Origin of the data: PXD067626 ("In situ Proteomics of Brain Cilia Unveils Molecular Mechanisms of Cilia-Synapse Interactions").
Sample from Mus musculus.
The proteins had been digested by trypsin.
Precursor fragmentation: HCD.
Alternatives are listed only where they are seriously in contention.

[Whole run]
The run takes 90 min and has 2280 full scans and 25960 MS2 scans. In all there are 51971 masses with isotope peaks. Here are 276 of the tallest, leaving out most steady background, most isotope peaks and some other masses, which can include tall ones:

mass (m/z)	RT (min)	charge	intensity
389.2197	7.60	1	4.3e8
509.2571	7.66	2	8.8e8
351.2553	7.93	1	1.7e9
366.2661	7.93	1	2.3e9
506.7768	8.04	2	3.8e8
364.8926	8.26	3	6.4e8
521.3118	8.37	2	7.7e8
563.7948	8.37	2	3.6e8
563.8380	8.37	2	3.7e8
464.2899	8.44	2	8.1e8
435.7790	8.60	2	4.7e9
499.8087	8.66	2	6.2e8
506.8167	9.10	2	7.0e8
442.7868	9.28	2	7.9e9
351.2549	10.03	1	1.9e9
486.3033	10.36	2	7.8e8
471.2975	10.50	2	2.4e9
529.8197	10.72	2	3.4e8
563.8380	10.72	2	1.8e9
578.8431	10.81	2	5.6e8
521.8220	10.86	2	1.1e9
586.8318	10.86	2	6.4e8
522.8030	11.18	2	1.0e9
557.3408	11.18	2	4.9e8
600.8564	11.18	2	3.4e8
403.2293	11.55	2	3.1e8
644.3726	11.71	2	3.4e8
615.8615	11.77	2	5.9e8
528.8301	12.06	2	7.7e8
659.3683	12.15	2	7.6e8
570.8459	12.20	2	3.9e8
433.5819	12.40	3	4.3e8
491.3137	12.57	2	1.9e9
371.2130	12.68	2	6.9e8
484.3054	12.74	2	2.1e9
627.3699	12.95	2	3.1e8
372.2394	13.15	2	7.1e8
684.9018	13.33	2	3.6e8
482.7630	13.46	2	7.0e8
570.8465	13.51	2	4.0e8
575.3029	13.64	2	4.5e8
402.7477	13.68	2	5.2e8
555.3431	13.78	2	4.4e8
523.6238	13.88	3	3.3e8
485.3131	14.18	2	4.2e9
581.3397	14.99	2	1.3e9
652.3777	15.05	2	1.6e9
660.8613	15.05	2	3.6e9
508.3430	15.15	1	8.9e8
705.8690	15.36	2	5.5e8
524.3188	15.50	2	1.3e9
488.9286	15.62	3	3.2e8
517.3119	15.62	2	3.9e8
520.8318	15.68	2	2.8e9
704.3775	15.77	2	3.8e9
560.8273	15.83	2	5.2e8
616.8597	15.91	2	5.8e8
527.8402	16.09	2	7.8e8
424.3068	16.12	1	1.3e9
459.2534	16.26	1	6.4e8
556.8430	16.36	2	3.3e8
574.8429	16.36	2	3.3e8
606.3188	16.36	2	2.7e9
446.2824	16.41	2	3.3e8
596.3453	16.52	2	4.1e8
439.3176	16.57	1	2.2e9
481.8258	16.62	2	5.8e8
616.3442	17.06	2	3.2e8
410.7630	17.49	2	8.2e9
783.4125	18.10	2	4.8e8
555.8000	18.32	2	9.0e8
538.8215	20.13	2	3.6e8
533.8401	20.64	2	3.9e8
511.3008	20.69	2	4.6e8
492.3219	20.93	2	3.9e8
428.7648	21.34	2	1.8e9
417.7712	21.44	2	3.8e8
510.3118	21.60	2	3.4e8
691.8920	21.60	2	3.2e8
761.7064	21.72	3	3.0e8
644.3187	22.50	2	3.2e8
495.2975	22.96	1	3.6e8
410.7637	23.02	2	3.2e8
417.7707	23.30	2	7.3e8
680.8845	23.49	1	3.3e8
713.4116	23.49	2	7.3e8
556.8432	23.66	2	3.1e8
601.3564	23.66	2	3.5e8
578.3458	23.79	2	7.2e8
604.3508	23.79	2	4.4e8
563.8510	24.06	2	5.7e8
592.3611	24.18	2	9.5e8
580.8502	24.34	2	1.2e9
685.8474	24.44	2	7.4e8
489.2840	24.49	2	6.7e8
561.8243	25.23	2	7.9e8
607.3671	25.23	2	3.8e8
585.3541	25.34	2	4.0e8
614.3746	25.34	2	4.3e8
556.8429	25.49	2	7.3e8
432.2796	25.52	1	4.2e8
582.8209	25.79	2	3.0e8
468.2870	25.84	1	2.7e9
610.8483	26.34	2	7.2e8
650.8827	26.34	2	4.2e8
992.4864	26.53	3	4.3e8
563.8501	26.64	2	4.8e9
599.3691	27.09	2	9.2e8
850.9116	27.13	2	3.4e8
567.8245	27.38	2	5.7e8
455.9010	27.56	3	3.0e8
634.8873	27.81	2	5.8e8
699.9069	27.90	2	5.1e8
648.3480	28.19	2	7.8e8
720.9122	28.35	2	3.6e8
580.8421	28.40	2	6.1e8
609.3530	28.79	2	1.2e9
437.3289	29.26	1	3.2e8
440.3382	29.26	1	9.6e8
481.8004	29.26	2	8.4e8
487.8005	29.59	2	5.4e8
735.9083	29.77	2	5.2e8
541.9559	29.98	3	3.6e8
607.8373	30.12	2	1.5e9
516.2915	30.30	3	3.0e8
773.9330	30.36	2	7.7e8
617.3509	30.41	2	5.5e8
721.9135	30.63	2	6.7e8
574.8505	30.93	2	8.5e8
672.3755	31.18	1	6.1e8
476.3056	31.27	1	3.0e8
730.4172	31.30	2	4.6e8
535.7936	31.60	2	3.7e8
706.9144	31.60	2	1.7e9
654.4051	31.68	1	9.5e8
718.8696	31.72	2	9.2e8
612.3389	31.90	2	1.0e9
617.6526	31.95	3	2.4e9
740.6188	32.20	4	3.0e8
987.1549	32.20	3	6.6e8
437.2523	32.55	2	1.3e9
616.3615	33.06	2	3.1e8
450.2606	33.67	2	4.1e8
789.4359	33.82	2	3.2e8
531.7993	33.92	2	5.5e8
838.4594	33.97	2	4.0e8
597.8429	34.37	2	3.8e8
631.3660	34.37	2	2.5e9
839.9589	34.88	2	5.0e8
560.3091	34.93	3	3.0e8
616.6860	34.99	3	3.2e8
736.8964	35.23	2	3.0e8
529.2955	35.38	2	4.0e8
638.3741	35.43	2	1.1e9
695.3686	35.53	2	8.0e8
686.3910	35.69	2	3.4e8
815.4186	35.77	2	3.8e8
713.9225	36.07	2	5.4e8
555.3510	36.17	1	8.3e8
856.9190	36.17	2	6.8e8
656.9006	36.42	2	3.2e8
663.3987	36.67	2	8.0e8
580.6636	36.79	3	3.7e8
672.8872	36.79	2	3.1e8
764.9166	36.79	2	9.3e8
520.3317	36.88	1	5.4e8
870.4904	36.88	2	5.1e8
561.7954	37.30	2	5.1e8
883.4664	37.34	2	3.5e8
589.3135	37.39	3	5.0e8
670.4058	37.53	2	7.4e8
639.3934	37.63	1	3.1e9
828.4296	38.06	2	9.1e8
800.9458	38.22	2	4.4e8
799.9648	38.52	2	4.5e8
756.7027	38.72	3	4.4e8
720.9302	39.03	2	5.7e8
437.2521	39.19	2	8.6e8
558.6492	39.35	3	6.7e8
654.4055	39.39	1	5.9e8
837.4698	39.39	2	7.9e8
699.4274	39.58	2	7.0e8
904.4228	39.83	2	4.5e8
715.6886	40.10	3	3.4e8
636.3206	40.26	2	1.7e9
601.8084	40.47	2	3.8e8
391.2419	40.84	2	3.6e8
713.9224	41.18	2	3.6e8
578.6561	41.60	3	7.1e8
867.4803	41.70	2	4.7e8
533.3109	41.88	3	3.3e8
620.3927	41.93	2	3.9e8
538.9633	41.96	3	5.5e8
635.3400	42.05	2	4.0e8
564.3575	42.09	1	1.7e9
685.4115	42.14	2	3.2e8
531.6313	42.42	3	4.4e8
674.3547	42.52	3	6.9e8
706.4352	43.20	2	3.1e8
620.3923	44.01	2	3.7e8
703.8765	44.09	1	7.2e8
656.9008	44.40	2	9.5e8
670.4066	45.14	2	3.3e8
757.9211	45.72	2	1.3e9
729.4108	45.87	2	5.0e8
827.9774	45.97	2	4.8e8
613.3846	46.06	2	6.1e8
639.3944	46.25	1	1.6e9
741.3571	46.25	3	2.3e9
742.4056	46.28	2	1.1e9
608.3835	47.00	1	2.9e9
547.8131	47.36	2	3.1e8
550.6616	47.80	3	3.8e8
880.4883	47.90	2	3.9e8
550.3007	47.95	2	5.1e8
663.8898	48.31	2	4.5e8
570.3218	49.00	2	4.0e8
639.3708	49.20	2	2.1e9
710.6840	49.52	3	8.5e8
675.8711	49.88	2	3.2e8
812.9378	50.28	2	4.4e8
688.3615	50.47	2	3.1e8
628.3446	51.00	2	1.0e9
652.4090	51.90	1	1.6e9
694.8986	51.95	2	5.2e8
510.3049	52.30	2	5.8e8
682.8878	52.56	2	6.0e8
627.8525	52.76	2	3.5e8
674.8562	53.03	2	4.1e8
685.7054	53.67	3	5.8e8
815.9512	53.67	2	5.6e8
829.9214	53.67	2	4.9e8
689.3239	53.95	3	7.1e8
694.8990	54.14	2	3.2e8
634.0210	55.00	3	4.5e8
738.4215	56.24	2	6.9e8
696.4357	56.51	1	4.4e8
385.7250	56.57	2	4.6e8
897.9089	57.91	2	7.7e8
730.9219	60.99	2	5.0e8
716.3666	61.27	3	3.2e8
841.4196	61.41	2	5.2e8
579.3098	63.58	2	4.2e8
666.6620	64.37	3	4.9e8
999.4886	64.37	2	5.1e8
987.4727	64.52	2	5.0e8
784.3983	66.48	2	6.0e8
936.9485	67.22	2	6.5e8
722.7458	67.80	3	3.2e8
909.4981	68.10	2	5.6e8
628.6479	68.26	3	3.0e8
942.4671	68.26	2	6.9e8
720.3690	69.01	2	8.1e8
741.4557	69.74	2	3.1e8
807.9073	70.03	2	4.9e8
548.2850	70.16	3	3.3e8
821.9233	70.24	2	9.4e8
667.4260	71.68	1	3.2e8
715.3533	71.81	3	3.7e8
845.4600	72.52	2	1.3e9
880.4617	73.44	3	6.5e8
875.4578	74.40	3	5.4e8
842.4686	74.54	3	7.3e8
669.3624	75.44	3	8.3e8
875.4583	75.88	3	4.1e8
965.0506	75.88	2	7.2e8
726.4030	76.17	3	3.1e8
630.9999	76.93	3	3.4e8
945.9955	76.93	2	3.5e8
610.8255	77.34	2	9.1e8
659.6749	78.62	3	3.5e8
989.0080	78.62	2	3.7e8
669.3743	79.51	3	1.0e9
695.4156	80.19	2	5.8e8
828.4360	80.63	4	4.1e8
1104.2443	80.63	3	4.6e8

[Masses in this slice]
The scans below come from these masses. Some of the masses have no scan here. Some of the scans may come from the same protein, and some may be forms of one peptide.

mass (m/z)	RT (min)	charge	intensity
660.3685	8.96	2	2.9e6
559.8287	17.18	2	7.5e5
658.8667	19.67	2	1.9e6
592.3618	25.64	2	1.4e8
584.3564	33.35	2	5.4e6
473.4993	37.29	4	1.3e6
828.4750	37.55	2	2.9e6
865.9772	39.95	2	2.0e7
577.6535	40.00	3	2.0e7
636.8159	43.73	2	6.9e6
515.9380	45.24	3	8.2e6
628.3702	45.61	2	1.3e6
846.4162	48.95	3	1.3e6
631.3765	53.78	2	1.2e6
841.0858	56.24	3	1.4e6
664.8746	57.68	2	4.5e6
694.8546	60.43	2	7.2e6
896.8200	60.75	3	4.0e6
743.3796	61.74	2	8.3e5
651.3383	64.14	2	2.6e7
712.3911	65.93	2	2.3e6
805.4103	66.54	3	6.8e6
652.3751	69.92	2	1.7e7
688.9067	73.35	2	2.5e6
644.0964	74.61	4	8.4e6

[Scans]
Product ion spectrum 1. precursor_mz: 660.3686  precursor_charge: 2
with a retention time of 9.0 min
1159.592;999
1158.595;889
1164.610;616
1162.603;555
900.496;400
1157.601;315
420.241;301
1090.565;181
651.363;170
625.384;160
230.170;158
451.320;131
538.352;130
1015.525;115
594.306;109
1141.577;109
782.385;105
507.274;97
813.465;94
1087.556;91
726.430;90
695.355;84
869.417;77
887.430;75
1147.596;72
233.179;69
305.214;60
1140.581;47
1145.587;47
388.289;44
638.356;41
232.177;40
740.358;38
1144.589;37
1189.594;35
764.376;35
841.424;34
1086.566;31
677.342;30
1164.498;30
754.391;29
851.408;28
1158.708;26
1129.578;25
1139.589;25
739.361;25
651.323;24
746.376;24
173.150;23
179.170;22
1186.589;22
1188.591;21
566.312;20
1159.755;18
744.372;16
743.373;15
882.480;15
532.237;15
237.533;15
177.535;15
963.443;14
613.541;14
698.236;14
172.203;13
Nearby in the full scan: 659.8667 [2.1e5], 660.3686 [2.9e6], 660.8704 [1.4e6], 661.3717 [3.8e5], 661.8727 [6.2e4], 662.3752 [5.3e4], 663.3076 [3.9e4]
Peak annotations: 451.320 y1+ +K(+304.21); 538.352 y2+ +S; 625.384 y3+ +S; 726.430 y4+ +T; 813.465 y5+ +S; 900.496 y6+ +S; 420.241 b1+ +(+304.21)-D; 507.274 b2+ +S; 594.306 b3+ +S; 695.355 b4+ +T; 782.385 b5+ +S; 869.417 b6+ +S; 882.480 y6-H2O+; 677.342 b4-H2O+; 764.376 b5-H2O+; 851.408 b6-H2O+; 566.312 a3+; 754.391 a5+; 841.424 a6+; 651.363 precursor-H2O++; 305.214 whole tag
Match: (+304.21)-DSSTSSK(+304.21)
ID confidence: 0.99
Other contenders: n/a

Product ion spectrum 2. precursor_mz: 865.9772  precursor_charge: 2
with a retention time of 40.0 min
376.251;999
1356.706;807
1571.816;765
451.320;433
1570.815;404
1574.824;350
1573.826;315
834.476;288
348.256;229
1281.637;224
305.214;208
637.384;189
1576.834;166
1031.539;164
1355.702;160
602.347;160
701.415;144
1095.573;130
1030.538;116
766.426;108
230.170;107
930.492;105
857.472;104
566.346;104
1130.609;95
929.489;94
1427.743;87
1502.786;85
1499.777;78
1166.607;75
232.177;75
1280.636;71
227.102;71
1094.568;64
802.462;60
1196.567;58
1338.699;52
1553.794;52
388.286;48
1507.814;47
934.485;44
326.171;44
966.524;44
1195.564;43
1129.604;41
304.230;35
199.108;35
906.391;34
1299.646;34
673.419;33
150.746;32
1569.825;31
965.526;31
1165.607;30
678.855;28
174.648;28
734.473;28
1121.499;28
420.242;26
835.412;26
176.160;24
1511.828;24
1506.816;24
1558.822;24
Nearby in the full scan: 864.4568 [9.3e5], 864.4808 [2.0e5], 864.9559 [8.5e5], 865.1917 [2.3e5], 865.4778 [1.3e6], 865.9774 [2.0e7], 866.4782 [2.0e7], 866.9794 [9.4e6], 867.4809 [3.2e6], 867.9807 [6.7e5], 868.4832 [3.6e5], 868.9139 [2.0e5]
Peak annotations: 451.320 y1+ +K(+304.21); 566.346 y2+ +D; 637.384 y3+ +A; 766.426 y4+ +E; 929.489 y5+ +Y; 1030.538 y6+ +T; 1129.604 y7+ +V; 1355.702 y9+ +PE; 376.251 b1+ +(+304.21)-A; 602.347 b3+ +PE; 701.415 b4+ +V; 802.462 b5+ +T; 965.526 b6+ +Y; 1094.568 b7+ +E; 1165.607 b8+ +A; 1280.636 b9+ +D; 348.256 a1+; 673.419 a4+; 326.171 internal PEV; 305.214 whole tag; 930.492 y5+ M+1
Match: (+304.21)-APEVTYEADK(+304.21)
ID confidence: 0.99
Other contenders: n/a

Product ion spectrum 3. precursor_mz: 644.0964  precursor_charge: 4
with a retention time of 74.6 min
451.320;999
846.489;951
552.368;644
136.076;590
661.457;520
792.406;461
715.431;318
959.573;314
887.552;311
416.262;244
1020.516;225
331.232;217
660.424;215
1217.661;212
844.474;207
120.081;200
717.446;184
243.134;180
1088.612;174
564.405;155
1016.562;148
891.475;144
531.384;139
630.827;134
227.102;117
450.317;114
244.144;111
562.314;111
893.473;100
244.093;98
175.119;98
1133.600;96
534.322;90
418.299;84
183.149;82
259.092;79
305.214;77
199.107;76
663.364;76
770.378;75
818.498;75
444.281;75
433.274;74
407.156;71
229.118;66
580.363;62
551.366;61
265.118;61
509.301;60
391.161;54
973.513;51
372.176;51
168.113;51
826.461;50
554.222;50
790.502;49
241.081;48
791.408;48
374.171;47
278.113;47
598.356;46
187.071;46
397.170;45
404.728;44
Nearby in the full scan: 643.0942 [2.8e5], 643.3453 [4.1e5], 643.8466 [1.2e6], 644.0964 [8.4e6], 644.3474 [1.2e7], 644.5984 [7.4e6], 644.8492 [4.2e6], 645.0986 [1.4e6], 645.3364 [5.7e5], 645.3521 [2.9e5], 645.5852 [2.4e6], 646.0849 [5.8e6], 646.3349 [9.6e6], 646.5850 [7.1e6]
Peak annotations: 451.320 y1+ +K(+304.21); 564.405 y2+ +I; 661.457 y3+ +P; 331.232 y3++; 790.502 y4+ +E; 887.552 y5+ +P; 444.281 y5++; 433.274 b1+ +(+304.21)-Q; 562.314 b2+ +E; 663.364 b3+ +T; 792.406 b4+ +E; 891.475 b5+ +V; 1020.516 b6+ +E; 1133.600 b7+ +L; 509.301 y6-NH3++; 534.322 a2+; 199.107 internal PE-CO; 227.102 internal PE; 229.118 internal EV; 243.134 internal EL; 244.093 internal NE; 278.113 internal YN; 374.171 internal EFP; 391.161 internal NEF; 407.156 internal YNE; 554.222 internal YNEF; 120.081 imm F; 136.076 imm Y; 305.214 whole tag
Match: (+304.21)-QETEVELYNEFPEPIK(+304.21)
ID confidence: 0.99
Other contenders: n/a

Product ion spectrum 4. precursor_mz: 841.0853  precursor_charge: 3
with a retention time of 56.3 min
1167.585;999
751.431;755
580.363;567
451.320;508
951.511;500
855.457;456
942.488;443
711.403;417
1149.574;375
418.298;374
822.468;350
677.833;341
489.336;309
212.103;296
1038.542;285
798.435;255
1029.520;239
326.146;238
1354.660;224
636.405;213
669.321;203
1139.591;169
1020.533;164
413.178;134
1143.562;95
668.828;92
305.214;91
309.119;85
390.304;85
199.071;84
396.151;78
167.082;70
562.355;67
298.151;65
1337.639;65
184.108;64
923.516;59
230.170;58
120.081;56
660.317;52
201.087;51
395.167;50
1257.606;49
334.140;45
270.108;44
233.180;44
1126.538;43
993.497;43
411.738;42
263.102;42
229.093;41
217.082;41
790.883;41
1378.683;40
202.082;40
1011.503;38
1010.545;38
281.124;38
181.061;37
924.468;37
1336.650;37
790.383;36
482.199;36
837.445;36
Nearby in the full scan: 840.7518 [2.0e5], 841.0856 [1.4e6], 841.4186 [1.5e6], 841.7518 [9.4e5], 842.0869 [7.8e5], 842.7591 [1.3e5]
Peak annotations: 451.320 y1+ +K(+304.21); 580.363 y2+ +E; 711.403 y3+ +M; 798.435 y4+ +S; 855.457 y5+ +G; 942.488 y6+ +S; 1029.520 y7+ +S; 1143.562 y8+ +N; 1257.606 y9+ +N; 1354.660 y10+ +P; 677.833 y10++; 418.298 b1+ +(+304.21)-I; 489.336 b2+ +A; 636.405 b3+ +F; 751.431 b4+ +D; 822.468 b5+ +A; 951.511 b6+ +E; 1038.542 b7+ +S; 1167.585 b8+ +E; 1378.683 b10+ +PN; 562.355 y2-H2O+; 837.445 y5-H2O+; 1011.503 y7-H2O+; 1126.538 y8-NH3+; 1336.650 y10-H2O+; 1337.639 y10-NH3+; 668.828 y10-H2O++; 669.321 y10-NH3++; 1020.533 b7-H2O+; 1149.574 b8-H2O+; 390.304 a1+; 923.516 a6+; 1010.545 a7+; 1139.591 a8+; 184.108 internal PN-CO; 199.071 internal ES-H2O; 201.087 internal AE; 202.082 internal NS; 212.103 internal PN; 217.082 internal ES; 229.093 internal NN; 263.102 internal FD; 326.146 internal PNN; 334.140 internal AFD; 413.178 internal PNNS; 120.081 imm F; 305.214 whole tag
Match: (+304.21)-IAFDAESEPNNSSGSMEK(+304.21)
ID confidence: 0.99
Other contenders: n/a

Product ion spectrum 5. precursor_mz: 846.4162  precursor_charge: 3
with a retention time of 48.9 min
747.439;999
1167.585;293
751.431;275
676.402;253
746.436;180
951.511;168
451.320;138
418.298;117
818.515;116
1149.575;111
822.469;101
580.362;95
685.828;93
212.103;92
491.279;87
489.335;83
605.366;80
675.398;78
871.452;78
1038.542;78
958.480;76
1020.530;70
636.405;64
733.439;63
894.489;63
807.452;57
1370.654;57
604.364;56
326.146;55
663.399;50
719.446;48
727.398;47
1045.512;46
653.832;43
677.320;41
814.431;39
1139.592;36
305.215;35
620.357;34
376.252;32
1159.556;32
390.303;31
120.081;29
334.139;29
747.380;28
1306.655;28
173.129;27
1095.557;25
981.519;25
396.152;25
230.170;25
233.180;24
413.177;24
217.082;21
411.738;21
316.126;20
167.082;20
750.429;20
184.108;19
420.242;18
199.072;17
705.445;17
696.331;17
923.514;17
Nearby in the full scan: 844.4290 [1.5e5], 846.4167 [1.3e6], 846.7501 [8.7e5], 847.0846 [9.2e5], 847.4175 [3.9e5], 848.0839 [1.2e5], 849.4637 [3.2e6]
Compared with scan 4, the neutral mass is about 15.99 Da heavier. Shared peaks include that scan's b3+, b4+, b5+, b6+, b7+, b8+, y1+ and y2+. Shifted by that mass: that scan's y3+ to 727.398, y4+ to 814.431, y5+ to 871.452, y6+ to 958.480, y7+ to 1045.512.
Peak annotations: 451.320 y1+ +K(+304.21); 580.362 y2+ +E; 727.398 y3+ +M(+15.99); 814.431 y4+ +S; 871.452 y5+ +G; 958.480 y6+ +S; 1045.512 y7+ +S; 1159.556 y8+ +N; 1370.654 y10+ +PN; 685.828 y10++; 418.298 b1+ +(+304.21)-I; 489.335 b2+ +A; 636.405 b3+ +F; 751.431 b4+ +D; 822.469 b5+ +A; 951.511 b6+ +E; 1038.542 b7+ +S; 1167.585 b8+ +E; 663.399 y3-CH4SO+; 750.429 y4-CH4SO+; 807.452 y5-CH4SO+; 894.489 y6-CH4SO+; 981.519 y7-CH4SO+; 1095.557 y8-CH4SO+; 1306.655 y10-CH4SO+; 653.832 y10-CH4SO++; 677.320 y10-NH3++; 1020.530 b7-H2O+; 1149.575 b8-H2O+; 390.303 a1+; 923.514 a6+; 1139.592 a8+; 184.108 internal PN-CO; 199.072 internal ES-H2O; 212.103 internal PN; 217.082 internal ES; 316.126 internal NNS; 326.146 internal PNN; 334.139 internal AFD; 413.177 internal PNNS; 120.081 imm F; 305.215 whole tag
Match: (+304.21)-IAFDAESEPNNSSGSM(+15.99)EK(+304.21)
ID confidence: 0.99
Other contenders: n/a

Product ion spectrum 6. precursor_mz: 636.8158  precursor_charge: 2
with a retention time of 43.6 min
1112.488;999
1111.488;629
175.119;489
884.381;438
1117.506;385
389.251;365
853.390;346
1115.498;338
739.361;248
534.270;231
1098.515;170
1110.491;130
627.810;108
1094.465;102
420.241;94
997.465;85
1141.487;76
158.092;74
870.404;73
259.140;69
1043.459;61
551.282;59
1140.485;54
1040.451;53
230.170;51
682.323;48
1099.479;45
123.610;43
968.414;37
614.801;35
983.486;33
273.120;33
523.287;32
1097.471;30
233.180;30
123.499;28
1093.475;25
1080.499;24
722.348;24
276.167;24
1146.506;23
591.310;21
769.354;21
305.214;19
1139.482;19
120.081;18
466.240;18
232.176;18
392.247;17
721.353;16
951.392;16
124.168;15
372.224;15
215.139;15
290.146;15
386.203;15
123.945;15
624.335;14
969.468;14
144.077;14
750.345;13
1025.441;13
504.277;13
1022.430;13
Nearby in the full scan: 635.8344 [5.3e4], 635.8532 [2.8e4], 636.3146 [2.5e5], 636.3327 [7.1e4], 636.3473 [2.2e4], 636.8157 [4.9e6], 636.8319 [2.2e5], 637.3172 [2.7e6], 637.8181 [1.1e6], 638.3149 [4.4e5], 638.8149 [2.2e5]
Peak annotations: 175.119 y1+ +R; 276.167 y2+ +T; 389.251 y3+ +L; 504.277 y4+ +D; 591.310 y5+ +S; 722.348 y6+ +M; 853.390 y7+ +M; 420.241 b1+ +(+304.21)-D; 551.282 b2+ +M; 682.323 b3+ +M; 769.354 b4+ +S; 884.381 b5+ +D; 997.465 b6+ +L; 1098.515 b7+ +T; 158.092 y1-NH3+; 259.140 y2-NH3+; 372.224 y3-NH3+; 1080.499 b7-H2O+; 392.247 a1+; 523.287 a2+; 969.468 a6+; 627.810 precursor-H2O++; 305.214 whole tag
Match: (+304.21)-DMMSDLTR
ID confidence: 0.99
Other contenders: n/a

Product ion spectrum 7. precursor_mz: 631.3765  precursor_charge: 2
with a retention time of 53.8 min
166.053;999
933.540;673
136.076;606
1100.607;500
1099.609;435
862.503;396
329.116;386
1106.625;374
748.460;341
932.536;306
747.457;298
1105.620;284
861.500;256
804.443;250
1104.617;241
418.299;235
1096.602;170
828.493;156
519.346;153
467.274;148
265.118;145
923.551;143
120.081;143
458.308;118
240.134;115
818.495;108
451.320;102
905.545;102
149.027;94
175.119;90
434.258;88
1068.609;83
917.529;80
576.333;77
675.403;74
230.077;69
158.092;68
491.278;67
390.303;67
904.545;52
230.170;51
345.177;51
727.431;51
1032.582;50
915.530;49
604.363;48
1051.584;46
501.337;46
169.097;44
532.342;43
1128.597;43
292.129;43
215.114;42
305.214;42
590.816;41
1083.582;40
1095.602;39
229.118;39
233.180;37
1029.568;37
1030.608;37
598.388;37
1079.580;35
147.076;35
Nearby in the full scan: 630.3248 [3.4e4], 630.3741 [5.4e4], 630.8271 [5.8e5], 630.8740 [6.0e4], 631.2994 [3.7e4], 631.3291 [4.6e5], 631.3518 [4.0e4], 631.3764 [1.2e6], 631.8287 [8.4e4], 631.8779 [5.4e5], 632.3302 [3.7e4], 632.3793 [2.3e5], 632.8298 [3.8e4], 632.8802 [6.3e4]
Peak annotations: 175.119 y1+ +R; 458.308 y4+ +LLG; 828.493 y8+; 434.258 b1+ +(+304.21)-E; 576.333 b3+ +AA; 675.403 b4+ +V; 804.443 b5+ +E; 917.529 b6+ +L; 1030.608 b7+ +L; 158.092 y1-NH3+; 215.114 y2-NH3+; 305.214 whole tag
Match: (+304.21)-EAAVELLGR
ID confidence: 0.90
Other contenders: n/a

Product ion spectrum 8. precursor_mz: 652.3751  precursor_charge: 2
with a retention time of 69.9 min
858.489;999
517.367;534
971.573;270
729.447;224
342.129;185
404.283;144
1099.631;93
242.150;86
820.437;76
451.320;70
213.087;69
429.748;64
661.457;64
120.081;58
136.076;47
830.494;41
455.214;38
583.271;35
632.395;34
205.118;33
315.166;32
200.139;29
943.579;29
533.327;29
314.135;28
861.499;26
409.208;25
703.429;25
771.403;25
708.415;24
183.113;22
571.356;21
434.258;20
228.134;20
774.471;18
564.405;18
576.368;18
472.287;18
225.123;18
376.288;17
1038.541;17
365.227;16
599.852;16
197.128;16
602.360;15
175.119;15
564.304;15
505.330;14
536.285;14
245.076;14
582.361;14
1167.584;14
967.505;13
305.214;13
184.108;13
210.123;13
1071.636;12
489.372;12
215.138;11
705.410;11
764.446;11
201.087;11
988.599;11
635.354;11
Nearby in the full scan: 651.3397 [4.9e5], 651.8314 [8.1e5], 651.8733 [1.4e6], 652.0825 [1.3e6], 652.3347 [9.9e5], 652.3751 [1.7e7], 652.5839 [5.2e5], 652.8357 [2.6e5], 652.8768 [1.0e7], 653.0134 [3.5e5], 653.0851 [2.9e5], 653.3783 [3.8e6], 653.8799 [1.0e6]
Peak annotations: 205.118 y2+ +VS; 404.283 b1+ +(+304.21)-V; 517.367 b2+ +L; 729.447 b4+ +PD; 858.489 b5+ +E; 971.573 b6+ +L; 1099.631 b7+ +Q; 315.166 y3-H2O+; 376.288 a1+; 489.372 a2+; 830.494 a5+; 943.579 a6+; 1071.636 a7+; 200.139 internal QV-CO; 213.087 internal PD; 228.134 internal QV; 242.150 internal LQ; 245.076 internal DE; 342.129 internal PDE; 455.214 internal LPDE; 583.271 internal PDELQ; 305.214 whole tag
Match: (+304.21)-VLPDELQVS
ID confidence: 0.99
Other contenders: n/a

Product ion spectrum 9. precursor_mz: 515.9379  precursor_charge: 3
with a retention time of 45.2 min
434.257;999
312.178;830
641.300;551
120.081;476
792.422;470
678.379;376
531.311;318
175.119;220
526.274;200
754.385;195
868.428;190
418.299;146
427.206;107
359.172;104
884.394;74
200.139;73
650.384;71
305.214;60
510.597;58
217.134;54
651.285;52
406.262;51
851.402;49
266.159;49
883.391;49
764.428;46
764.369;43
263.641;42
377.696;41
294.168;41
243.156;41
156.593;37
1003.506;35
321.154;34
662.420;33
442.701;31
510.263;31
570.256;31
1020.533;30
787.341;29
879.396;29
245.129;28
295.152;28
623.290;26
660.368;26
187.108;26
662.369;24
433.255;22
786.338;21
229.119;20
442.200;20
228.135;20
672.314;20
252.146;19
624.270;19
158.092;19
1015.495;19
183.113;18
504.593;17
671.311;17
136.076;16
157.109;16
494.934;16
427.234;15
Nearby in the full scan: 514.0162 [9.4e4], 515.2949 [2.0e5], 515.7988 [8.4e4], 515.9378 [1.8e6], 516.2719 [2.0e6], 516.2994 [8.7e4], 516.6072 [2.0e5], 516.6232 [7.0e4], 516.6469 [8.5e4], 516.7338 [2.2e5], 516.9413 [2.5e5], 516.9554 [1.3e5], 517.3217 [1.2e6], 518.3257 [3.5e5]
Peak annotations: 175.119 y1+ +R; 312.178 y2+ +H; 156.593 y2++; 427.206 y3+ +D; 526.274 y4+ +V; 263.641 y4++; 641.300 y5+ +D; 321.154 y5++; 754.385 y6+ +I; 377.696 y6++; 868.428 y7+ +N; 1015.495 y8+ +F; 434.257 b1+ +(+304.21)-E; 531.311 b2+ +P; 678.379 b3+ +F; 792.422 b4+ +N; 1020.533 b6+ +ID; 157.109 y1-H2O+; 158.092 y1-NH3+; 294.168 y2-H2O+; 295.152 y2-NH3+; 623.290 y5-H2O+; 624.270 y5-NH3+; 851.402 y7-NH3+; 660.368 b3-H2O+; 1003.506 b6-NH3+; 406.262 a1+; 650.384 a3+; 764.428 a4+; 510.263 precursor-NH3+++; 200.139 internal NI-CO; 217.134 internal PF-CO; 228.135 internal NI; 229.119 internal ID; 245.129 internal PF; 359.172 internal PFN; 120.081 imm F; 305.214 whole tag
Match: (+304.21)-EPFNIDVDHR
ID confidence: 0.99
Other contenders: n/a

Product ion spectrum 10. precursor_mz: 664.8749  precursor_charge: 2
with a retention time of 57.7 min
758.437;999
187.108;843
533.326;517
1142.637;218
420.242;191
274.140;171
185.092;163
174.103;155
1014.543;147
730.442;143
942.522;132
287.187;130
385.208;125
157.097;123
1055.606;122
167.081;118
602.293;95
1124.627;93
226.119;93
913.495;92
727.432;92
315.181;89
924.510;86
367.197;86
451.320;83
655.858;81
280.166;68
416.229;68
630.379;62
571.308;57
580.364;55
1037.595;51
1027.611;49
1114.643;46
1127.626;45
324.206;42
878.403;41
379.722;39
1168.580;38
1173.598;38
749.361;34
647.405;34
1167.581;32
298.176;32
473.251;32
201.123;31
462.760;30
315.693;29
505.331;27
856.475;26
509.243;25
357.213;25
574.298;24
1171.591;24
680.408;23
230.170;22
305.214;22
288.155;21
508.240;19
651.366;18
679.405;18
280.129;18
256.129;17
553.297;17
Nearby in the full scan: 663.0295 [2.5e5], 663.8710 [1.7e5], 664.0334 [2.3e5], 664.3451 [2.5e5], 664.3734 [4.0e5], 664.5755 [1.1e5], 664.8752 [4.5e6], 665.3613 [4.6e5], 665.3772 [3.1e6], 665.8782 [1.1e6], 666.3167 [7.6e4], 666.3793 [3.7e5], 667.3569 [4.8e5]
Peak annotations: 187.108 y2+ +PA; 274.140 y3+ +S; 571.308 y6+ +PSL; 420.242 b1+ +(+304.21)-D; 533.326 b2+ +L; 630.379 b3+ +P; 758.437 b4+ +Q; 942.522 b6+ +PS; 1055.606 b7+ +L; 1142.637 b8+ +S; 256.129 y3-H2O+; 553.297 y6-H2O+; 924.510 b6-H2O+; 1037.595 b7-H2O+; 1124.627 b8-H2O+; 505.331 a2+; 730.442 a4+; 1027.611 a7+; 1114.643 a8+; 157.097 internal PS-CO; 167.081 internal PS-H2O; 185.092 internal PS; 201.123 internal SL; 226.119 internal PQ; 280.166 internal PSL-H2O; 288.155 internal SLS; 298.176 internal PSL; 385.208 internal PSLS; 305.214 whole tag
Match: (+304.21)-DLPQPSLSPA
ID confidence: 0.99
Other contenders: n/a

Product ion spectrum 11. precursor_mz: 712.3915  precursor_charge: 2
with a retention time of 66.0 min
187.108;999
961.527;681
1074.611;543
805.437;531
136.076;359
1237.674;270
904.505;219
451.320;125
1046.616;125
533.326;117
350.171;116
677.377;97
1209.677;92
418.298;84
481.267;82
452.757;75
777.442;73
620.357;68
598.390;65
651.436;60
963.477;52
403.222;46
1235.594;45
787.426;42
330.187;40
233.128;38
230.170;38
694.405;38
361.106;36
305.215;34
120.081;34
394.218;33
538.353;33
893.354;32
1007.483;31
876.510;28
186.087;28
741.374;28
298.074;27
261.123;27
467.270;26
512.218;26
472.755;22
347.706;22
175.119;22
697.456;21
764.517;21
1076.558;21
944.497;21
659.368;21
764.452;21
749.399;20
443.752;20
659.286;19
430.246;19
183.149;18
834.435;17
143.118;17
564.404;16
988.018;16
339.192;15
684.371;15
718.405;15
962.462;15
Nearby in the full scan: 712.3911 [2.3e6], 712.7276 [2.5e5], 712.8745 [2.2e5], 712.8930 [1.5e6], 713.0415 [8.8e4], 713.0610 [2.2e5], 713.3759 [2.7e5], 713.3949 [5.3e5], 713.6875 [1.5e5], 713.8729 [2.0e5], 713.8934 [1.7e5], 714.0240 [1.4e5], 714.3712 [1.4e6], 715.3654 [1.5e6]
Peak annotations: 187.108 y2+ +PA; 350.171 y3+ +Y; 418.298 b1+ +(+304.21)-L; 533.326 b2+ +D; 620.357 b3+ +S; 677.377 b4+ +G; 805.437 b5+ +Q; 904.505 b6+ +V; 961.527 b7+ +G; 1074.611 b8+ +L; 1237.674 b9+ +Y; 659.368 b4-H2O+; 787.426 b5-H2O+; 944.497 b7-NH3+; 777.442 a5+; 876.510 a6+; 1046.616 a8+; 1209.677 a9+; 186.087 internal GQ; 233.128 internal YP-CO; 261.123 internal YP; 136.076 imm Y; 305.215 whole tag
Match: (+304.21)-LDSGQVGLYPA
ID confidence: 0.99
Other contenders: n/a

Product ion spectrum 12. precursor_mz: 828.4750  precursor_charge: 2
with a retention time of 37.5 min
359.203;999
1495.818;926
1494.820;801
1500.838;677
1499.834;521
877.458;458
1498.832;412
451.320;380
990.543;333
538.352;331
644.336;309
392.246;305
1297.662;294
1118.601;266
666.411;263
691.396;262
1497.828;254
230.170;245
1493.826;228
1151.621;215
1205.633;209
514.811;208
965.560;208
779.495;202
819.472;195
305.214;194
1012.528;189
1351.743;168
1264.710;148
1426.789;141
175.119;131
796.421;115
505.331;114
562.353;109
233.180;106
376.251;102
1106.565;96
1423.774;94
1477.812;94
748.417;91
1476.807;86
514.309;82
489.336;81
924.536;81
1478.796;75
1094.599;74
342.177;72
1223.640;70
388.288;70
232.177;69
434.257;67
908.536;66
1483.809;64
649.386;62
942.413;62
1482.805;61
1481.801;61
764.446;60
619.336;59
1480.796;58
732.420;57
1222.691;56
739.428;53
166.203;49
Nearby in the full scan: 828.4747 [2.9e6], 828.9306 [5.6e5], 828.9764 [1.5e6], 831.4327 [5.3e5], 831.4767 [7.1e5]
Peak annotations: 451.320 y1+ +K(+304.21); 924.536 y6+; 1222.691 y9+ +NAL; 434.257 b1+ +(+304.21)-E; 619.336 b3+ +NA; 732.420 b4+ +L; 1106.565 b8+; 1205.633 b9+ +V; 819.472 precursor-H2O++; 305.214 whole tag
Match: (+304.21)-ENALSSEAVK(+304.21)
ID confidence: 0.75
Other contenders: (+304.21)-SLENETLNK(+304.21) (confidence 0.05)
Another sequence also explains some of the peaks.

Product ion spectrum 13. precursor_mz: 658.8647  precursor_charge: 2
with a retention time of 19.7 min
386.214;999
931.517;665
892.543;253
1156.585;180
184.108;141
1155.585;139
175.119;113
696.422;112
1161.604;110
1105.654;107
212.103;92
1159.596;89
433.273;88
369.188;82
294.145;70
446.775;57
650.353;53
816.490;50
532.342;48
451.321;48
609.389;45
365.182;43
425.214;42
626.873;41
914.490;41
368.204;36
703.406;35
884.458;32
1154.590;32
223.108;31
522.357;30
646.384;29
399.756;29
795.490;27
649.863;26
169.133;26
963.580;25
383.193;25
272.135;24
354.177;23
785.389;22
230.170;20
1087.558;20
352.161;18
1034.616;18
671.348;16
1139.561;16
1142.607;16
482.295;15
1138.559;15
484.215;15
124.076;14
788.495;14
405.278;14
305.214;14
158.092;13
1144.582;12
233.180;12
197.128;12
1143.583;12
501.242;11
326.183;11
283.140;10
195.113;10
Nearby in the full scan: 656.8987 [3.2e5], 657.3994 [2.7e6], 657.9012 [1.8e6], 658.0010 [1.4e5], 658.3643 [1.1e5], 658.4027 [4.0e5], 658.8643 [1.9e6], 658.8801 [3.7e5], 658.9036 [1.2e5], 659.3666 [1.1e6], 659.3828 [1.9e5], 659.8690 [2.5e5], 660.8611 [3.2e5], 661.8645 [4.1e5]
Peak annotations: 175.119 y1+ +R; 386.214 y3+ +PN; 501.242 y4+ +D; 671.348 y6+ +GI; 785.389 y7+ +N; 884.458 y8+ +V; 433.273 b1+ +(+304.21)-Q; 532.342 b2+ +V; 646.384 b3+ +N; 703.406 b4+ +G; 816.490 b5+ +I; 931.517 b6+ +D; 1142.607 b8+ +PN; 158.092 y1-NH3+; 272.135 y2-NH3+; 368.204 y3-H2O+; 369.188 y3-NH3+; 484.215 y4-NH3+; 914.490 b6-NH3+; 405.278 a1+; 788.495 a5+; 649.863 precursor-H2O++; 650.353 precursor-NH3++; 184.108 internal PN-CO; 212.103 internal PN; 383.193 internal GIDP; 305.214 whole tag
Match: (+304.21)-QVNGIDPNR
ID confidence: 0.99
Other contenders: n/a

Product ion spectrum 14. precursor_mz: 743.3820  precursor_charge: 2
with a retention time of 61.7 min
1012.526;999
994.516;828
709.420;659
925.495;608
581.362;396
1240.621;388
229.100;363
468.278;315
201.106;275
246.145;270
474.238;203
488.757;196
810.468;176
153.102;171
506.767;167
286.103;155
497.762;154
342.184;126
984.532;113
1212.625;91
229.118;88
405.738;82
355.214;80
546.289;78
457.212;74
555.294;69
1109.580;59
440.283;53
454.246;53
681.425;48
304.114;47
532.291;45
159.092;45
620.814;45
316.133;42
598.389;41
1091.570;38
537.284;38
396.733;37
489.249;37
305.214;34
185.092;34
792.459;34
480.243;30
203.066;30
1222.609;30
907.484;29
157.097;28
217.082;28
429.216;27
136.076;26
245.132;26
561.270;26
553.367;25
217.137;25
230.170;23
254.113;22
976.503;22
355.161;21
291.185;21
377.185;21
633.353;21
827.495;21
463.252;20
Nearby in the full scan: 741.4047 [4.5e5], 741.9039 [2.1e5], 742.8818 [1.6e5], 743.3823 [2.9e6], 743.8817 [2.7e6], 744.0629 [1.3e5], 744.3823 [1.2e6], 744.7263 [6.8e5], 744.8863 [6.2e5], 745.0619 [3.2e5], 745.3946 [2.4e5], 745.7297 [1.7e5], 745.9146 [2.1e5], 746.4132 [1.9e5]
Peak annotations: 246.145 y2+ +LN; 377.185 y3+ +M; 474.238 y4+ +P; 561.270 y5+ +S; 468.278 b1+ +(+304.21)-Y; 581.362 b2+ +L; 709.420 b3+ +Q; 810.468 b4+ +T; 925.495 b5+ +D; 1012.526 b6+ +S; 1109.580 b7+ +P; 1240.621 b8+ +M; 229.118 y2-NH3+; 457.212 y4-NH3+; 792.459 b4-H2O+; 907.484 b5-H2O+; 994.516 b6-H2O+; 1091.570 b7-H2O+; 1222.609 b8-H2O+; 440.283 a1+; 553.367 a2+; 681.425 a3+; 984.532 a6+; 1212.625 a8+; 157.097 internal SP-CO; 185.092 internal SP; 201.106 internal PM-CO; 203.066 internal DS; 217.082 internal TD; 217.137 internal ML-CO; 229.100 internal PM; 245.132 internal ML; 286.103 internal TDS-H2O; 304.114 internal TDS; 316.133 internal SPM; 342.184 internal PML; 429.216 internal SPML; 136.076 imm Y; 305.214 whole tag
Match: (+304.21)-YLQTDSPMLN
ID confidence: 0.99
Other contenders: n/a

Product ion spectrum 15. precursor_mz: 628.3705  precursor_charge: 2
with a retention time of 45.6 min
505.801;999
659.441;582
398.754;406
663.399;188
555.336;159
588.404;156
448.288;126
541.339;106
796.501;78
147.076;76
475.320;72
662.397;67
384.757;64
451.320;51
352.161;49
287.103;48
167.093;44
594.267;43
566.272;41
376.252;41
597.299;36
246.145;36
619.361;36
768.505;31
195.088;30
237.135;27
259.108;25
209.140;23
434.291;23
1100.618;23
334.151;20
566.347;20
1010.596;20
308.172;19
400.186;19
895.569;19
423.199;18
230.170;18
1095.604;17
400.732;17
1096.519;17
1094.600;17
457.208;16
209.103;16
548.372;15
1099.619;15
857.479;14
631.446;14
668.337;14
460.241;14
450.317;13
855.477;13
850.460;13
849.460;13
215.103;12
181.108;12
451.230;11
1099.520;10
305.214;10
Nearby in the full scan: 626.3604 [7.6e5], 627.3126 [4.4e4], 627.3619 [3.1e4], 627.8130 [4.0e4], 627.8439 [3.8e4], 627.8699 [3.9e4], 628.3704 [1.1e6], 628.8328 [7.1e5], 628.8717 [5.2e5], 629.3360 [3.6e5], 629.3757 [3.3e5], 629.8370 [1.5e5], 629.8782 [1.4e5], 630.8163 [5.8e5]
Peak annotations: 147.076 y1+ +Q; 246.145 y2+ +V; 460.241 y4+ +VD; 597.299 y5+ +H; 668.337 y6+ +A; 376.252 b1+ +(+304.21)-A; 475.320 b2+ +V; 588.404 b3+ +L; 659.441 b4+ +A; 796.501 b5+ +H; 398.754 b5++; 895.569 b6+ +V; 448.288 b6++; 1010.596 b7+ +D; 505.801 b7++; 555.336 b8++ +V; 631.446 a4+; 768.505 a5+; 619.361 precursor-H2O++; 181.108 internal AH-CO; 209.103 internal AH; 209.140 internal HV-CO; 215.103 internal VD; 237.135 internal HV; 308.172 internal AHV; 352.161 internal HVD; 423.199 internal AHVD; 451.230 internal HVDV; 305.214 whole tag
Match: (+304.21)-AVLAHVDVQ
ID confidence: 0.99
Other contenders: n/a

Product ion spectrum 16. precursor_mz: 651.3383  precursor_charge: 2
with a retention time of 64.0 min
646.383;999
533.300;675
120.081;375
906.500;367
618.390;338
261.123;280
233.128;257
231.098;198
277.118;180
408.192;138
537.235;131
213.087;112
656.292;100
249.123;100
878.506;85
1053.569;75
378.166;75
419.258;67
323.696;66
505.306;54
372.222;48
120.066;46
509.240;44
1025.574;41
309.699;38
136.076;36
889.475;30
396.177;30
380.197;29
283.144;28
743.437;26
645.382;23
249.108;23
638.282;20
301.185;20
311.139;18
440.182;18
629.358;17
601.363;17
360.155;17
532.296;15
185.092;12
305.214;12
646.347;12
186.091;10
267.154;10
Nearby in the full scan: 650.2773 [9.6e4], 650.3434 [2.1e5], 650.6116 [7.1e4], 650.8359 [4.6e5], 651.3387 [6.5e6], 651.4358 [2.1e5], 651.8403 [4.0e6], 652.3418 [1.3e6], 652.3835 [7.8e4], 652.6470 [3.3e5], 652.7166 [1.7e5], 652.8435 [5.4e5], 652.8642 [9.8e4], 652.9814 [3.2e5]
Peak annotations: 120.066 y1+ +T; 249.108 y2+ +E; 396.177 y3+ +F; 656.292 y5+ +PY; 419.258 b1+ +(+304.21)-N; 533.300 b2+ +N; 646.383 b3+ +I; 743.437 b4+ +P; 906.500 b5+ +Y; 1053.569 b6+ +F; 231.098 y2-H2O+; 378.166 y3-H2O+; 638.282 y5-H2O+; 629.358 b3-NH3+; 889.475 b5-NH3+; 505.306 a2+; 618.390 a3+; 878.506 a5+; 1025.574 a6+; 233.128 internal PY-CO; 249.123 internal FE-CO; 261.123 internal PY; 277.118 internal FE; 283.144 internal YF-CO; 311.139 internal YF; 408.192 internal PYF; 440.182 internal YFE; 537.235 internal PYFE; 120.081 imm F; 136.076 imm Y; 305.214 whole tag
Match: (+304.21)-NNIPYFET
ID confidence: 0.99
Other contenders: n/a

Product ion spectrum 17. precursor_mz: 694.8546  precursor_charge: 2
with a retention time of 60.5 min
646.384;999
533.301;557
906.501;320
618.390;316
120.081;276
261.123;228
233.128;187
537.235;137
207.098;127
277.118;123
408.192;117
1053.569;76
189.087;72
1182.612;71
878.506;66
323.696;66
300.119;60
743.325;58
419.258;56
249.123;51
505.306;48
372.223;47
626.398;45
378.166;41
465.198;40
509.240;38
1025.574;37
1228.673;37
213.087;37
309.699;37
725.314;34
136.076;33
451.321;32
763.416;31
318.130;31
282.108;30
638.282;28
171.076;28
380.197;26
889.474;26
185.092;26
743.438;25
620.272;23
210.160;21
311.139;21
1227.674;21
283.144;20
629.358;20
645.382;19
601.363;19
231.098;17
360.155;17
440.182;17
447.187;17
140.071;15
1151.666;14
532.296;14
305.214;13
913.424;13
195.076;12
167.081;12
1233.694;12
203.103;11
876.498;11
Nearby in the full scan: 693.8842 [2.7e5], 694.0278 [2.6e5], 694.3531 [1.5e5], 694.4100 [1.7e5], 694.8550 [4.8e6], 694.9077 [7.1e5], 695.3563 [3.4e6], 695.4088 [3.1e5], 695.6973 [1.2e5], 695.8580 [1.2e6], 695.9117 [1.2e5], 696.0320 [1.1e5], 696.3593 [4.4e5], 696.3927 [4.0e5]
Compared with scan 16, this peptide measures about 87.03 Da heavier. The peaks in common include that scan's b1+, b2+, b3+, b4+, b5+ and b6+. Shifted by that mass: that scan's y1+ to 207.098 (y2+ here), y5+ to 743.325 (y6+ here).
Peak annotations: 207.098 y2+ +TS; 743.325 y6+; 419.258 b1+ +(+304.21)-N; 533.301 b2+ +N; 646.384 b3+ +I; 743.438 b4+ +P; 906.501 b5+ +Y; 1053.569 b6+ +F; 1182.612 b7+ +E; 189.087 y2-H2O+; 318.130 y3-H2O+; 465.198 y4-H2O+; 725.314 y6-H2O+; 629.358 b3-NH3+; 889.474 b5-NH3+; 505.306 a2+; 618.390 a3+; 878.506 a5+; 1025.574 a6+; 203.103 internal ET-CO; 213.087 internal ET-H2O; 231.098 internal ET; 233.128 internal PY-CO; 249.123 internal FE-CO; 261.123 internal PY; 277.118 internal FE; 283.144 internal YF-CO; 311.139 internal YF; 360.155 internal FET-H2O; 378.166 internal FET; 408.192 internal PYF; 440.182 internal YFE; 537.235 internal PYFE; 638.282 internal PYFET; 120.081 imm F; 136.076 imm Y; 305.214 whole tag
Match: (+304.21)-NNIPYFETS
ID confidence: 0.99
Other contenders: n/a

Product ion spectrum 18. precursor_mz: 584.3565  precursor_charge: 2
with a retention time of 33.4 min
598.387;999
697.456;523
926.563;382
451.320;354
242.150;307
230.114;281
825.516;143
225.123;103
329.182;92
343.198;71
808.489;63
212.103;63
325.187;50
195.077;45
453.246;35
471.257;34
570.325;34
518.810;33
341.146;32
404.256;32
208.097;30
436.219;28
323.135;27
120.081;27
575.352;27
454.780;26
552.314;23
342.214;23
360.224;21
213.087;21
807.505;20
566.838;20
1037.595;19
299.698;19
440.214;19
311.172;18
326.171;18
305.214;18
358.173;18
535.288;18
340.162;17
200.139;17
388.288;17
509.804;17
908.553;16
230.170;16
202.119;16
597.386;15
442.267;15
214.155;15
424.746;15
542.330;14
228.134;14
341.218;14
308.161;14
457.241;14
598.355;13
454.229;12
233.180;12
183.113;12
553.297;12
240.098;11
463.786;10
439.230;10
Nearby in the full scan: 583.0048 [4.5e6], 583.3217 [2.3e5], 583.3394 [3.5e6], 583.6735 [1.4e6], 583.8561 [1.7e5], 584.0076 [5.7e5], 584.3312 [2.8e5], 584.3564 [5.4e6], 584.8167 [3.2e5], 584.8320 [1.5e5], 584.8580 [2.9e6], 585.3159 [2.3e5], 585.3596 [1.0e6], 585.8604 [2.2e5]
Peak annotations: 451.320 y1+ +K(+304.21); 598.387 y2+ +F; 697.456 y3+ +V; 825.516 y4+ +Q; 926.563 y5+ +T; 463.786 y5++; 242.150 b2+ +LQ; 343.198 b3+ +T; 471.257 b4+ +Q; 570.325 b5+ +V; 807.505 y4-H2O+; 808.489 y4-NH3+; 908.553 y5-H2O+; 454.780 y5-H2O++; 1037.595 y6-NH3+; 518.810 y6-H2O++; 225.123 b2-NH3+; 325.187 b3-H2O+; 326.171 b3-NH3+; 453.246 b4-H2O+; 454.229 b4-NH3+; 552.314 b5-H2O+; 553.297 b5-NH3+; 214.155 a2+; 542.330 a5+; 575.352 precursor-H2O++; 200.139 internal QV-CO; 202.119 internal QT-CO; 212.103 internal QT-H2O; 228.134 internal QV; 230.114 internal QT; 311.172 internal TQV-H2O; 329.182 internal TQV; 340.162 internal QTQ-H2O; 358.173 internal QTQ; 457.241 internal QTQV; 120.081 imm F; 305.214 whole tag
Match: LQTQVFK(+304.21)
ID confidence: 0.99
Other contenders: n/a

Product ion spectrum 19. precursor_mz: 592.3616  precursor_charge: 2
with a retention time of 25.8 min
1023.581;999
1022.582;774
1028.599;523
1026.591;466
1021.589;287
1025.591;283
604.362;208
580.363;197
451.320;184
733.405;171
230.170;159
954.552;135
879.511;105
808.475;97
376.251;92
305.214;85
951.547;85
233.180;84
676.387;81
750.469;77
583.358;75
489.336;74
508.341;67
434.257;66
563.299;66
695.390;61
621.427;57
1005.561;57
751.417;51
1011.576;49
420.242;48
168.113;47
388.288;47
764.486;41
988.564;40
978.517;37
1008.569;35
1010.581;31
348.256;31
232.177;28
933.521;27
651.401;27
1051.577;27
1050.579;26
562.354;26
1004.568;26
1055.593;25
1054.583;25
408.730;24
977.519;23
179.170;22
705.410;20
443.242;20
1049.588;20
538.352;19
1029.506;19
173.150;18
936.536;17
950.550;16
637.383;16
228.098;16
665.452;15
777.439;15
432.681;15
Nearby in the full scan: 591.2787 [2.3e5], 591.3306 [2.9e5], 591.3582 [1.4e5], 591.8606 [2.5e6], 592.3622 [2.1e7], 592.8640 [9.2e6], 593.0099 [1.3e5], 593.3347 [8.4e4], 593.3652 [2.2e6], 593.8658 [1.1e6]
Peak annotations: no assignments
Match: no peptide assigned

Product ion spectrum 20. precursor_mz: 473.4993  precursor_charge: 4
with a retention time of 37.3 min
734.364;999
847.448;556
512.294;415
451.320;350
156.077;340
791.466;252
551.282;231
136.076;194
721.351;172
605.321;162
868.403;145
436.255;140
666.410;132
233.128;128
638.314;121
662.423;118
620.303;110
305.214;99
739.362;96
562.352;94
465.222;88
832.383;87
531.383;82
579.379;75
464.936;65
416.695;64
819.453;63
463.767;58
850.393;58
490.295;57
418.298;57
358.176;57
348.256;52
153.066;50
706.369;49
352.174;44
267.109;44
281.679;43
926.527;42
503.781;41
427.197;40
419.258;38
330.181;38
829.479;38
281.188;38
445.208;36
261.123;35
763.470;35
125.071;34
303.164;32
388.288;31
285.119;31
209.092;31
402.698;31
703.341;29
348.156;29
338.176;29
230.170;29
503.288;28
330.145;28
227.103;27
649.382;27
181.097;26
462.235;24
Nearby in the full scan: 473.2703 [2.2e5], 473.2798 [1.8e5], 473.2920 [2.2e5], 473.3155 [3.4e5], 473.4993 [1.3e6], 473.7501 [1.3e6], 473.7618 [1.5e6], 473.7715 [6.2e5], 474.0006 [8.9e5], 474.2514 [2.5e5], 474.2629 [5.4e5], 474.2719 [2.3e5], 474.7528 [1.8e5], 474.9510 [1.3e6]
Peak annotations: 451.320 y1+ +K(+304.21); 579.379 y2+ +Q; 666.410 y3+ +S; 829.479 y4+ +Y; 926.527 y5+ +P; 463.767 y5++; 512.294 y6++ +P; 436.255 b1+ +(+304.21)-M; 551.282 b2+ +D; 638.314 b3+ +S; 739.362 b4+ +T; 868.403 b5+ +E; 562.352 y2-NH3+; 281.679 y2-NH3++; 649.382 y3-NH3+; 503.288 y6-H2O++; 503.781 y6-NH3++; 620.303 b3-H2O+; 721.351 b4-H2O+; 850.393 b5-H2O+; 330.145 internal PYS-H2O; 348.156 internal PYS; 358.176 internal PPY; 445.208 internal PPYS; 136.076 imm Y; 305.214 whole tag
Match: (+304.21)-MDSTEPPYSQK(+304.21)
ID confidence: 0.99
Other contenders: n/a

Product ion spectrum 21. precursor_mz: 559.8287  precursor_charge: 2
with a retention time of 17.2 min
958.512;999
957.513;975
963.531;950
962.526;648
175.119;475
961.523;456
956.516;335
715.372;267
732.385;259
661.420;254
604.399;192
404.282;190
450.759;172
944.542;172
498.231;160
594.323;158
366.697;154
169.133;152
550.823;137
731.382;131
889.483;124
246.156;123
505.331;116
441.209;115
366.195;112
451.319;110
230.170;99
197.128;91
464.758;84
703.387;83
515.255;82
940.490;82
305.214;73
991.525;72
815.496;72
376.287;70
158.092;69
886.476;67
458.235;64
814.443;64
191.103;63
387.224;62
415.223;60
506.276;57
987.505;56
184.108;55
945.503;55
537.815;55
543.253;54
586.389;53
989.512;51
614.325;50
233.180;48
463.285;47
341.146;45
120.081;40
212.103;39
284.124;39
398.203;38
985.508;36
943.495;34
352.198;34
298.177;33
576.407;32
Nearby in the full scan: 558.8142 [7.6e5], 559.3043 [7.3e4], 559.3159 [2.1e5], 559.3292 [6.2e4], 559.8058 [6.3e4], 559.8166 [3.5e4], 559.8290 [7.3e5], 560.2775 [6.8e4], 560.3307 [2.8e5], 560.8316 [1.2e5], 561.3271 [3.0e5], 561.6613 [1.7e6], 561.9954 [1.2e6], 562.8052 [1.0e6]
Peak annotations: 175.119 y1+ +R; 458.235 y4+ +PGE; 515.255 y5+ +G; 614.325 y6+ +V; 715.372 y7+ +T; 404.282 b1+ +(+304.21)-V; 505.331 b2+ +T; 604.399 b3+ +V; 661.420 b4+ +G; 815.496 b6+ +PG; 944.542 b7+ +E; 158.092 y1-NH3+; 441.209 y4-NH3+; 498.231 y5-NH3+; 586.389 b3-H2O+; 376.287 a1+; 576.407 a3+; 550.823 precursor-H2O++; 212.103 internal GPG; 284.124 internal PGE; 341.146 internal GPGE; 305.214 whole tag
Match: (+304.21)-VTVGPGER
ID confidence: 0.99
Other contenders: n/a

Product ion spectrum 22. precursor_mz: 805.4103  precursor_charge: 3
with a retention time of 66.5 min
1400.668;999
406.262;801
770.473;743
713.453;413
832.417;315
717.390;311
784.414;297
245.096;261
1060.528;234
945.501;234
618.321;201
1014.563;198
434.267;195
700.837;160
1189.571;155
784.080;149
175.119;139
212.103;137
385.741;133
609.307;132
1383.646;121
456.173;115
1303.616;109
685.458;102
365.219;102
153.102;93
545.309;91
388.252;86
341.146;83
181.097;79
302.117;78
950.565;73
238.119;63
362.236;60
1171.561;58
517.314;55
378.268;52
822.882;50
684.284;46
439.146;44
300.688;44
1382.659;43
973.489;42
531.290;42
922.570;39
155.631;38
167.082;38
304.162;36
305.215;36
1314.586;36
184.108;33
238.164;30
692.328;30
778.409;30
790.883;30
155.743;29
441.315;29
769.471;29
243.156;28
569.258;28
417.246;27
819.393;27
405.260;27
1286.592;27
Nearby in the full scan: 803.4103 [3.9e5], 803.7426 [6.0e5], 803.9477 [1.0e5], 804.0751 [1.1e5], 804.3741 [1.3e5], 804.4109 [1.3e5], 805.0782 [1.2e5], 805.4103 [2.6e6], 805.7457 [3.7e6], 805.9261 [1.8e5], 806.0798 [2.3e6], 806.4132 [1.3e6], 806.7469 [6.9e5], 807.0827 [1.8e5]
Peak annotations: 175.119 y1+ +R; 304.162 y2+ +E; 417.246 y3+ +L; 531.290 y4+ +N; 618.321 y5+ +S; 717.390 y6+ +V; 832.417 y7+ +D; 945.501 y8+ +I; 1060.528 y9+ +D; 1189.571 y10+ +E; 1303.616 y11+ +N; 1400.668 y12+ +P; 700.837 y12++; 822.882 y14++ +PM(+15.99); 406.262 b1+ +(+304.21)-T; 713.453 b4+ +PPL; 770.473 b5+ +G; 1014.563 b7+ +PM(+15.99); 1171.561 y10-H2O+; 1286.592 y11-NH3+; 1382.659 y12-H2O+; 1383.646 y12-NH3+; 692.328 y12-NH3++; 790.883 y14-CH4SO++; 950.565 b7-CH4SO+; 378.268 a1+; 685.458 a4+; 784.080 precursor-CH4SO+++; 184.108 internal PN-CO; 212.103 internal PN; 245.096 internal PM(+15.99); 302.117 internal GPM(+15.99); 341.146 internal PNE; 365.219 internal PPLG; 456.173 internal PNED; 569.258 internal PNEDI; 609.307 internal PPLGPM(+15.99); 684.284 internal PNEDID; 305.215 whole tag; 784.414 precursor-CH4SO+++ M+1
Match: (+304.21)-TPPLGPM(+15.99)PNEDIDVSNLER
ID confidence: 0.99
Other contenders: n/a

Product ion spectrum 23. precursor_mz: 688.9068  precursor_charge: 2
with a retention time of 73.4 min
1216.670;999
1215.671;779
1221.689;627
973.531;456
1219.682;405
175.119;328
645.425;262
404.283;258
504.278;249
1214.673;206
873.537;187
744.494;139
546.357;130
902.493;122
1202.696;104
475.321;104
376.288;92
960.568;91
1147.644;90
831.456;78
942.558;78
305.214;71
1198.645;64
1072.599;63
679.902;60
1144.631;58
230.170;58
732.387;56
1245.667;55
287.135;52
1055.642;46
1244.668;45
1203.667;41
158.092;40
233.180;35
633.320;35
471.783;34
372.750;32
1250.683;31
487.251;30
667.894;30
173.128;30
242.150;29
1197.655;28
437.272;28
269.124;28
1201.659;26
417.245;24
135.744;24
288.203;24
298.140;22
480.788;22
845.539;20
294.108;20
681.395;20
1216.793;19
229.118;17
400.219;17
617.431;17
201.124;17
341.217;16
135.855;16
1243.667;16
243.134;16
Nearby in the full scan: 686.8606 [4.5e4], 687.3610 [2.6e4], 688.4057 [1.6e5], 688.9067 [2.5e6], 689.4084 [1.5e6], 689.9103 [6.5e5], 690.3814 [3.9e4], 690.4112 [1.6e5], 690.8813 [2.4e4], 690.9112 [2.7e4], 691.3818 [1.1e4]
Peak annotations: 175.119 y1+ +R; 417.245 y3+ +LE; 504.278 y4+ +S; 633.320 y5+ +E; 732.387 y6+ +V; 831.456 y7+ +V; 902.493 y8+ +A; 973.531 y9+ +A; 404.283 b1+ +(+304.21)-V; 475.321 b2+ +A; 546.357 b3+ +A; 645.425 b4+ +V; 744.494 b5+ +V; 873.537 b6+ +E; 960.568 b7+ +S; 1202.696 b9+ +LE; 158.092 y1-NH3+; 287.135 y2-NH3+; 400.219 y3-NH3+; 487.251 y4-NH3+; 942.558 b7-H2O+; 1055.642 b8-H2O+; 376.288 a1+; 617.431 a4+; 845.539 a6+; 679.902 precursor-H2O++; 173.128 internal SL-CO; 201.124 internal SL; 229.118 internal VE; 242.150 internal AAV; 243.134 internal LE; 341.217 internal AAVV; 305.214 whole tag
Match: (+304.21)-VAAVVESLER
ID confidence: 0.99
Other contenders: n/a

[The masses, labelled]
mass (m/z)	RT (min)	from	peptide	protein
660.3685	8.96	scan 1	(+304.21)-DSSTSSK(+304.21)	Osbpl8
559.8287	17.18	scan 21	(+304.21)-VTVGPGER	Igsf8
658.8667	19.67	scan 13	(+304.21)-QVNGIDPNR	Stxbp6
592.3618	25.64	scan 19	unknown	-
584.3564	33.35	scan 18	LQTQVFK(+304.21)	Rps9
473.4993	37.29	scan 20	(+304.21)-MDSTEPPYSQK(+304.21)	Eef1a1
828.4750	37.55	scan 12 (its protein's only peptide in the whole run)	(+304.21)-ENALSSEAVK(+304.21) (uncertain)	Crybg3, if the peptide is right (rests on one peptide)
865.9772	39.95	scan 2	(+304.21)-APEVTYEADK(+304.21)	Mrpl38
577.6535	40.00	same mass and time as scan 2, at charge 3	(+304.21)-APEVTYEADK(+304.21)	Mrpl38
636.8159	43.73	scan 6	(+304.21)-DMMSDLTR	Elmo1
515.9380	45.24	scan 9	(+304.21)-EPFNIDVDHR	Cntnap2
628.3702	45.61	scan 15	(+304.21)-AVLAHVDVQ	Igsf8
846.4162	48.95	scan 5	(+304.21)-IAFDAESEPNNSSGSM(+15.99)EK(+304.21)	Elmo1
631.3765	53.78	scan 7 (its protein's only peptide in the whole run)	(+304.21)-EAAVELLGR	Nipbl (rests on one peptide)
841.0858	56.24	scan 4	(+304.21)-IAFDAESEPNNSSGSMEK(+304.21)	Elmo1
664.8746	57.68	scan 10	(+304.21)-DLPQPSLSPA	Osbpl8
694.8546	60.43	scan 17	(+304.21)-NNIPYFETS	Rab7a
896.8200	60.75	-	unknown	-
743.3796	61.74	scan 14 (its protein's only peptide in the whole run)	(+304.21)-YLQTDSPMLN	Rtl8c (rests on one peptide)
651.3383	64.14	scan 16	(+304.21)-NNIPYFET	Rab7a
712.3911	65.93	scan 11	(+304.21)-LDSGQVGLYPA	Pacsin2
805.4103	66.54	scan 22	(+304.21)-TPPLGPM(+15.99)PNEDIDVSNLER	Mrpl38
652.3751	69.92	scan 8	(+304.21)-VLPDELQVS	Igsf8
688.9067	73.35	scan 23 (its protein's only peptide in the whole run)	(+304.21)-VAAVVESLER	Atp9b (rests on one peptide)
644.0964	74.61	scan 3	(+304.21)-QETEVELYNEFPEPIK(+304.21)	Rab7a

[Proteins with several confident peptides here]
- Scans 1 and 10: 2 peptides of Oxysterol-binding protein-related protein 8 (Osbpl8, B9EJ86). These scans cover residues 58-67 and 108-114 of its 889 residues.
- Scans 2 and 22: 2 peptides of Large ribosomal subunit protein mL38 (Mrpl38, Q8K2M0). These scans cover residues 29-47 and 201-210 of its 380 residues.
- Scans 3, 16 and 17: 3 peptides of Ras-related protein Rab-7a (Rab7a, P51150). These scans cover residues 147-155 and 176-191 of its 207 residues.
- Scans 4, 5 and 6: 2 peptides of Engulfment and cell motility protein 1 (Elmo1, Q8BPU7). These scans cover residues 330-347 and 676-683 of its 727 residues.
- Scans 8, 15 and 21: 3 peptides of Immunoglobulin superfamily member 8 (Igsf8, Q8R366). These scans cover residues 146-154, 289-297 and 305-312 of its 611 residues.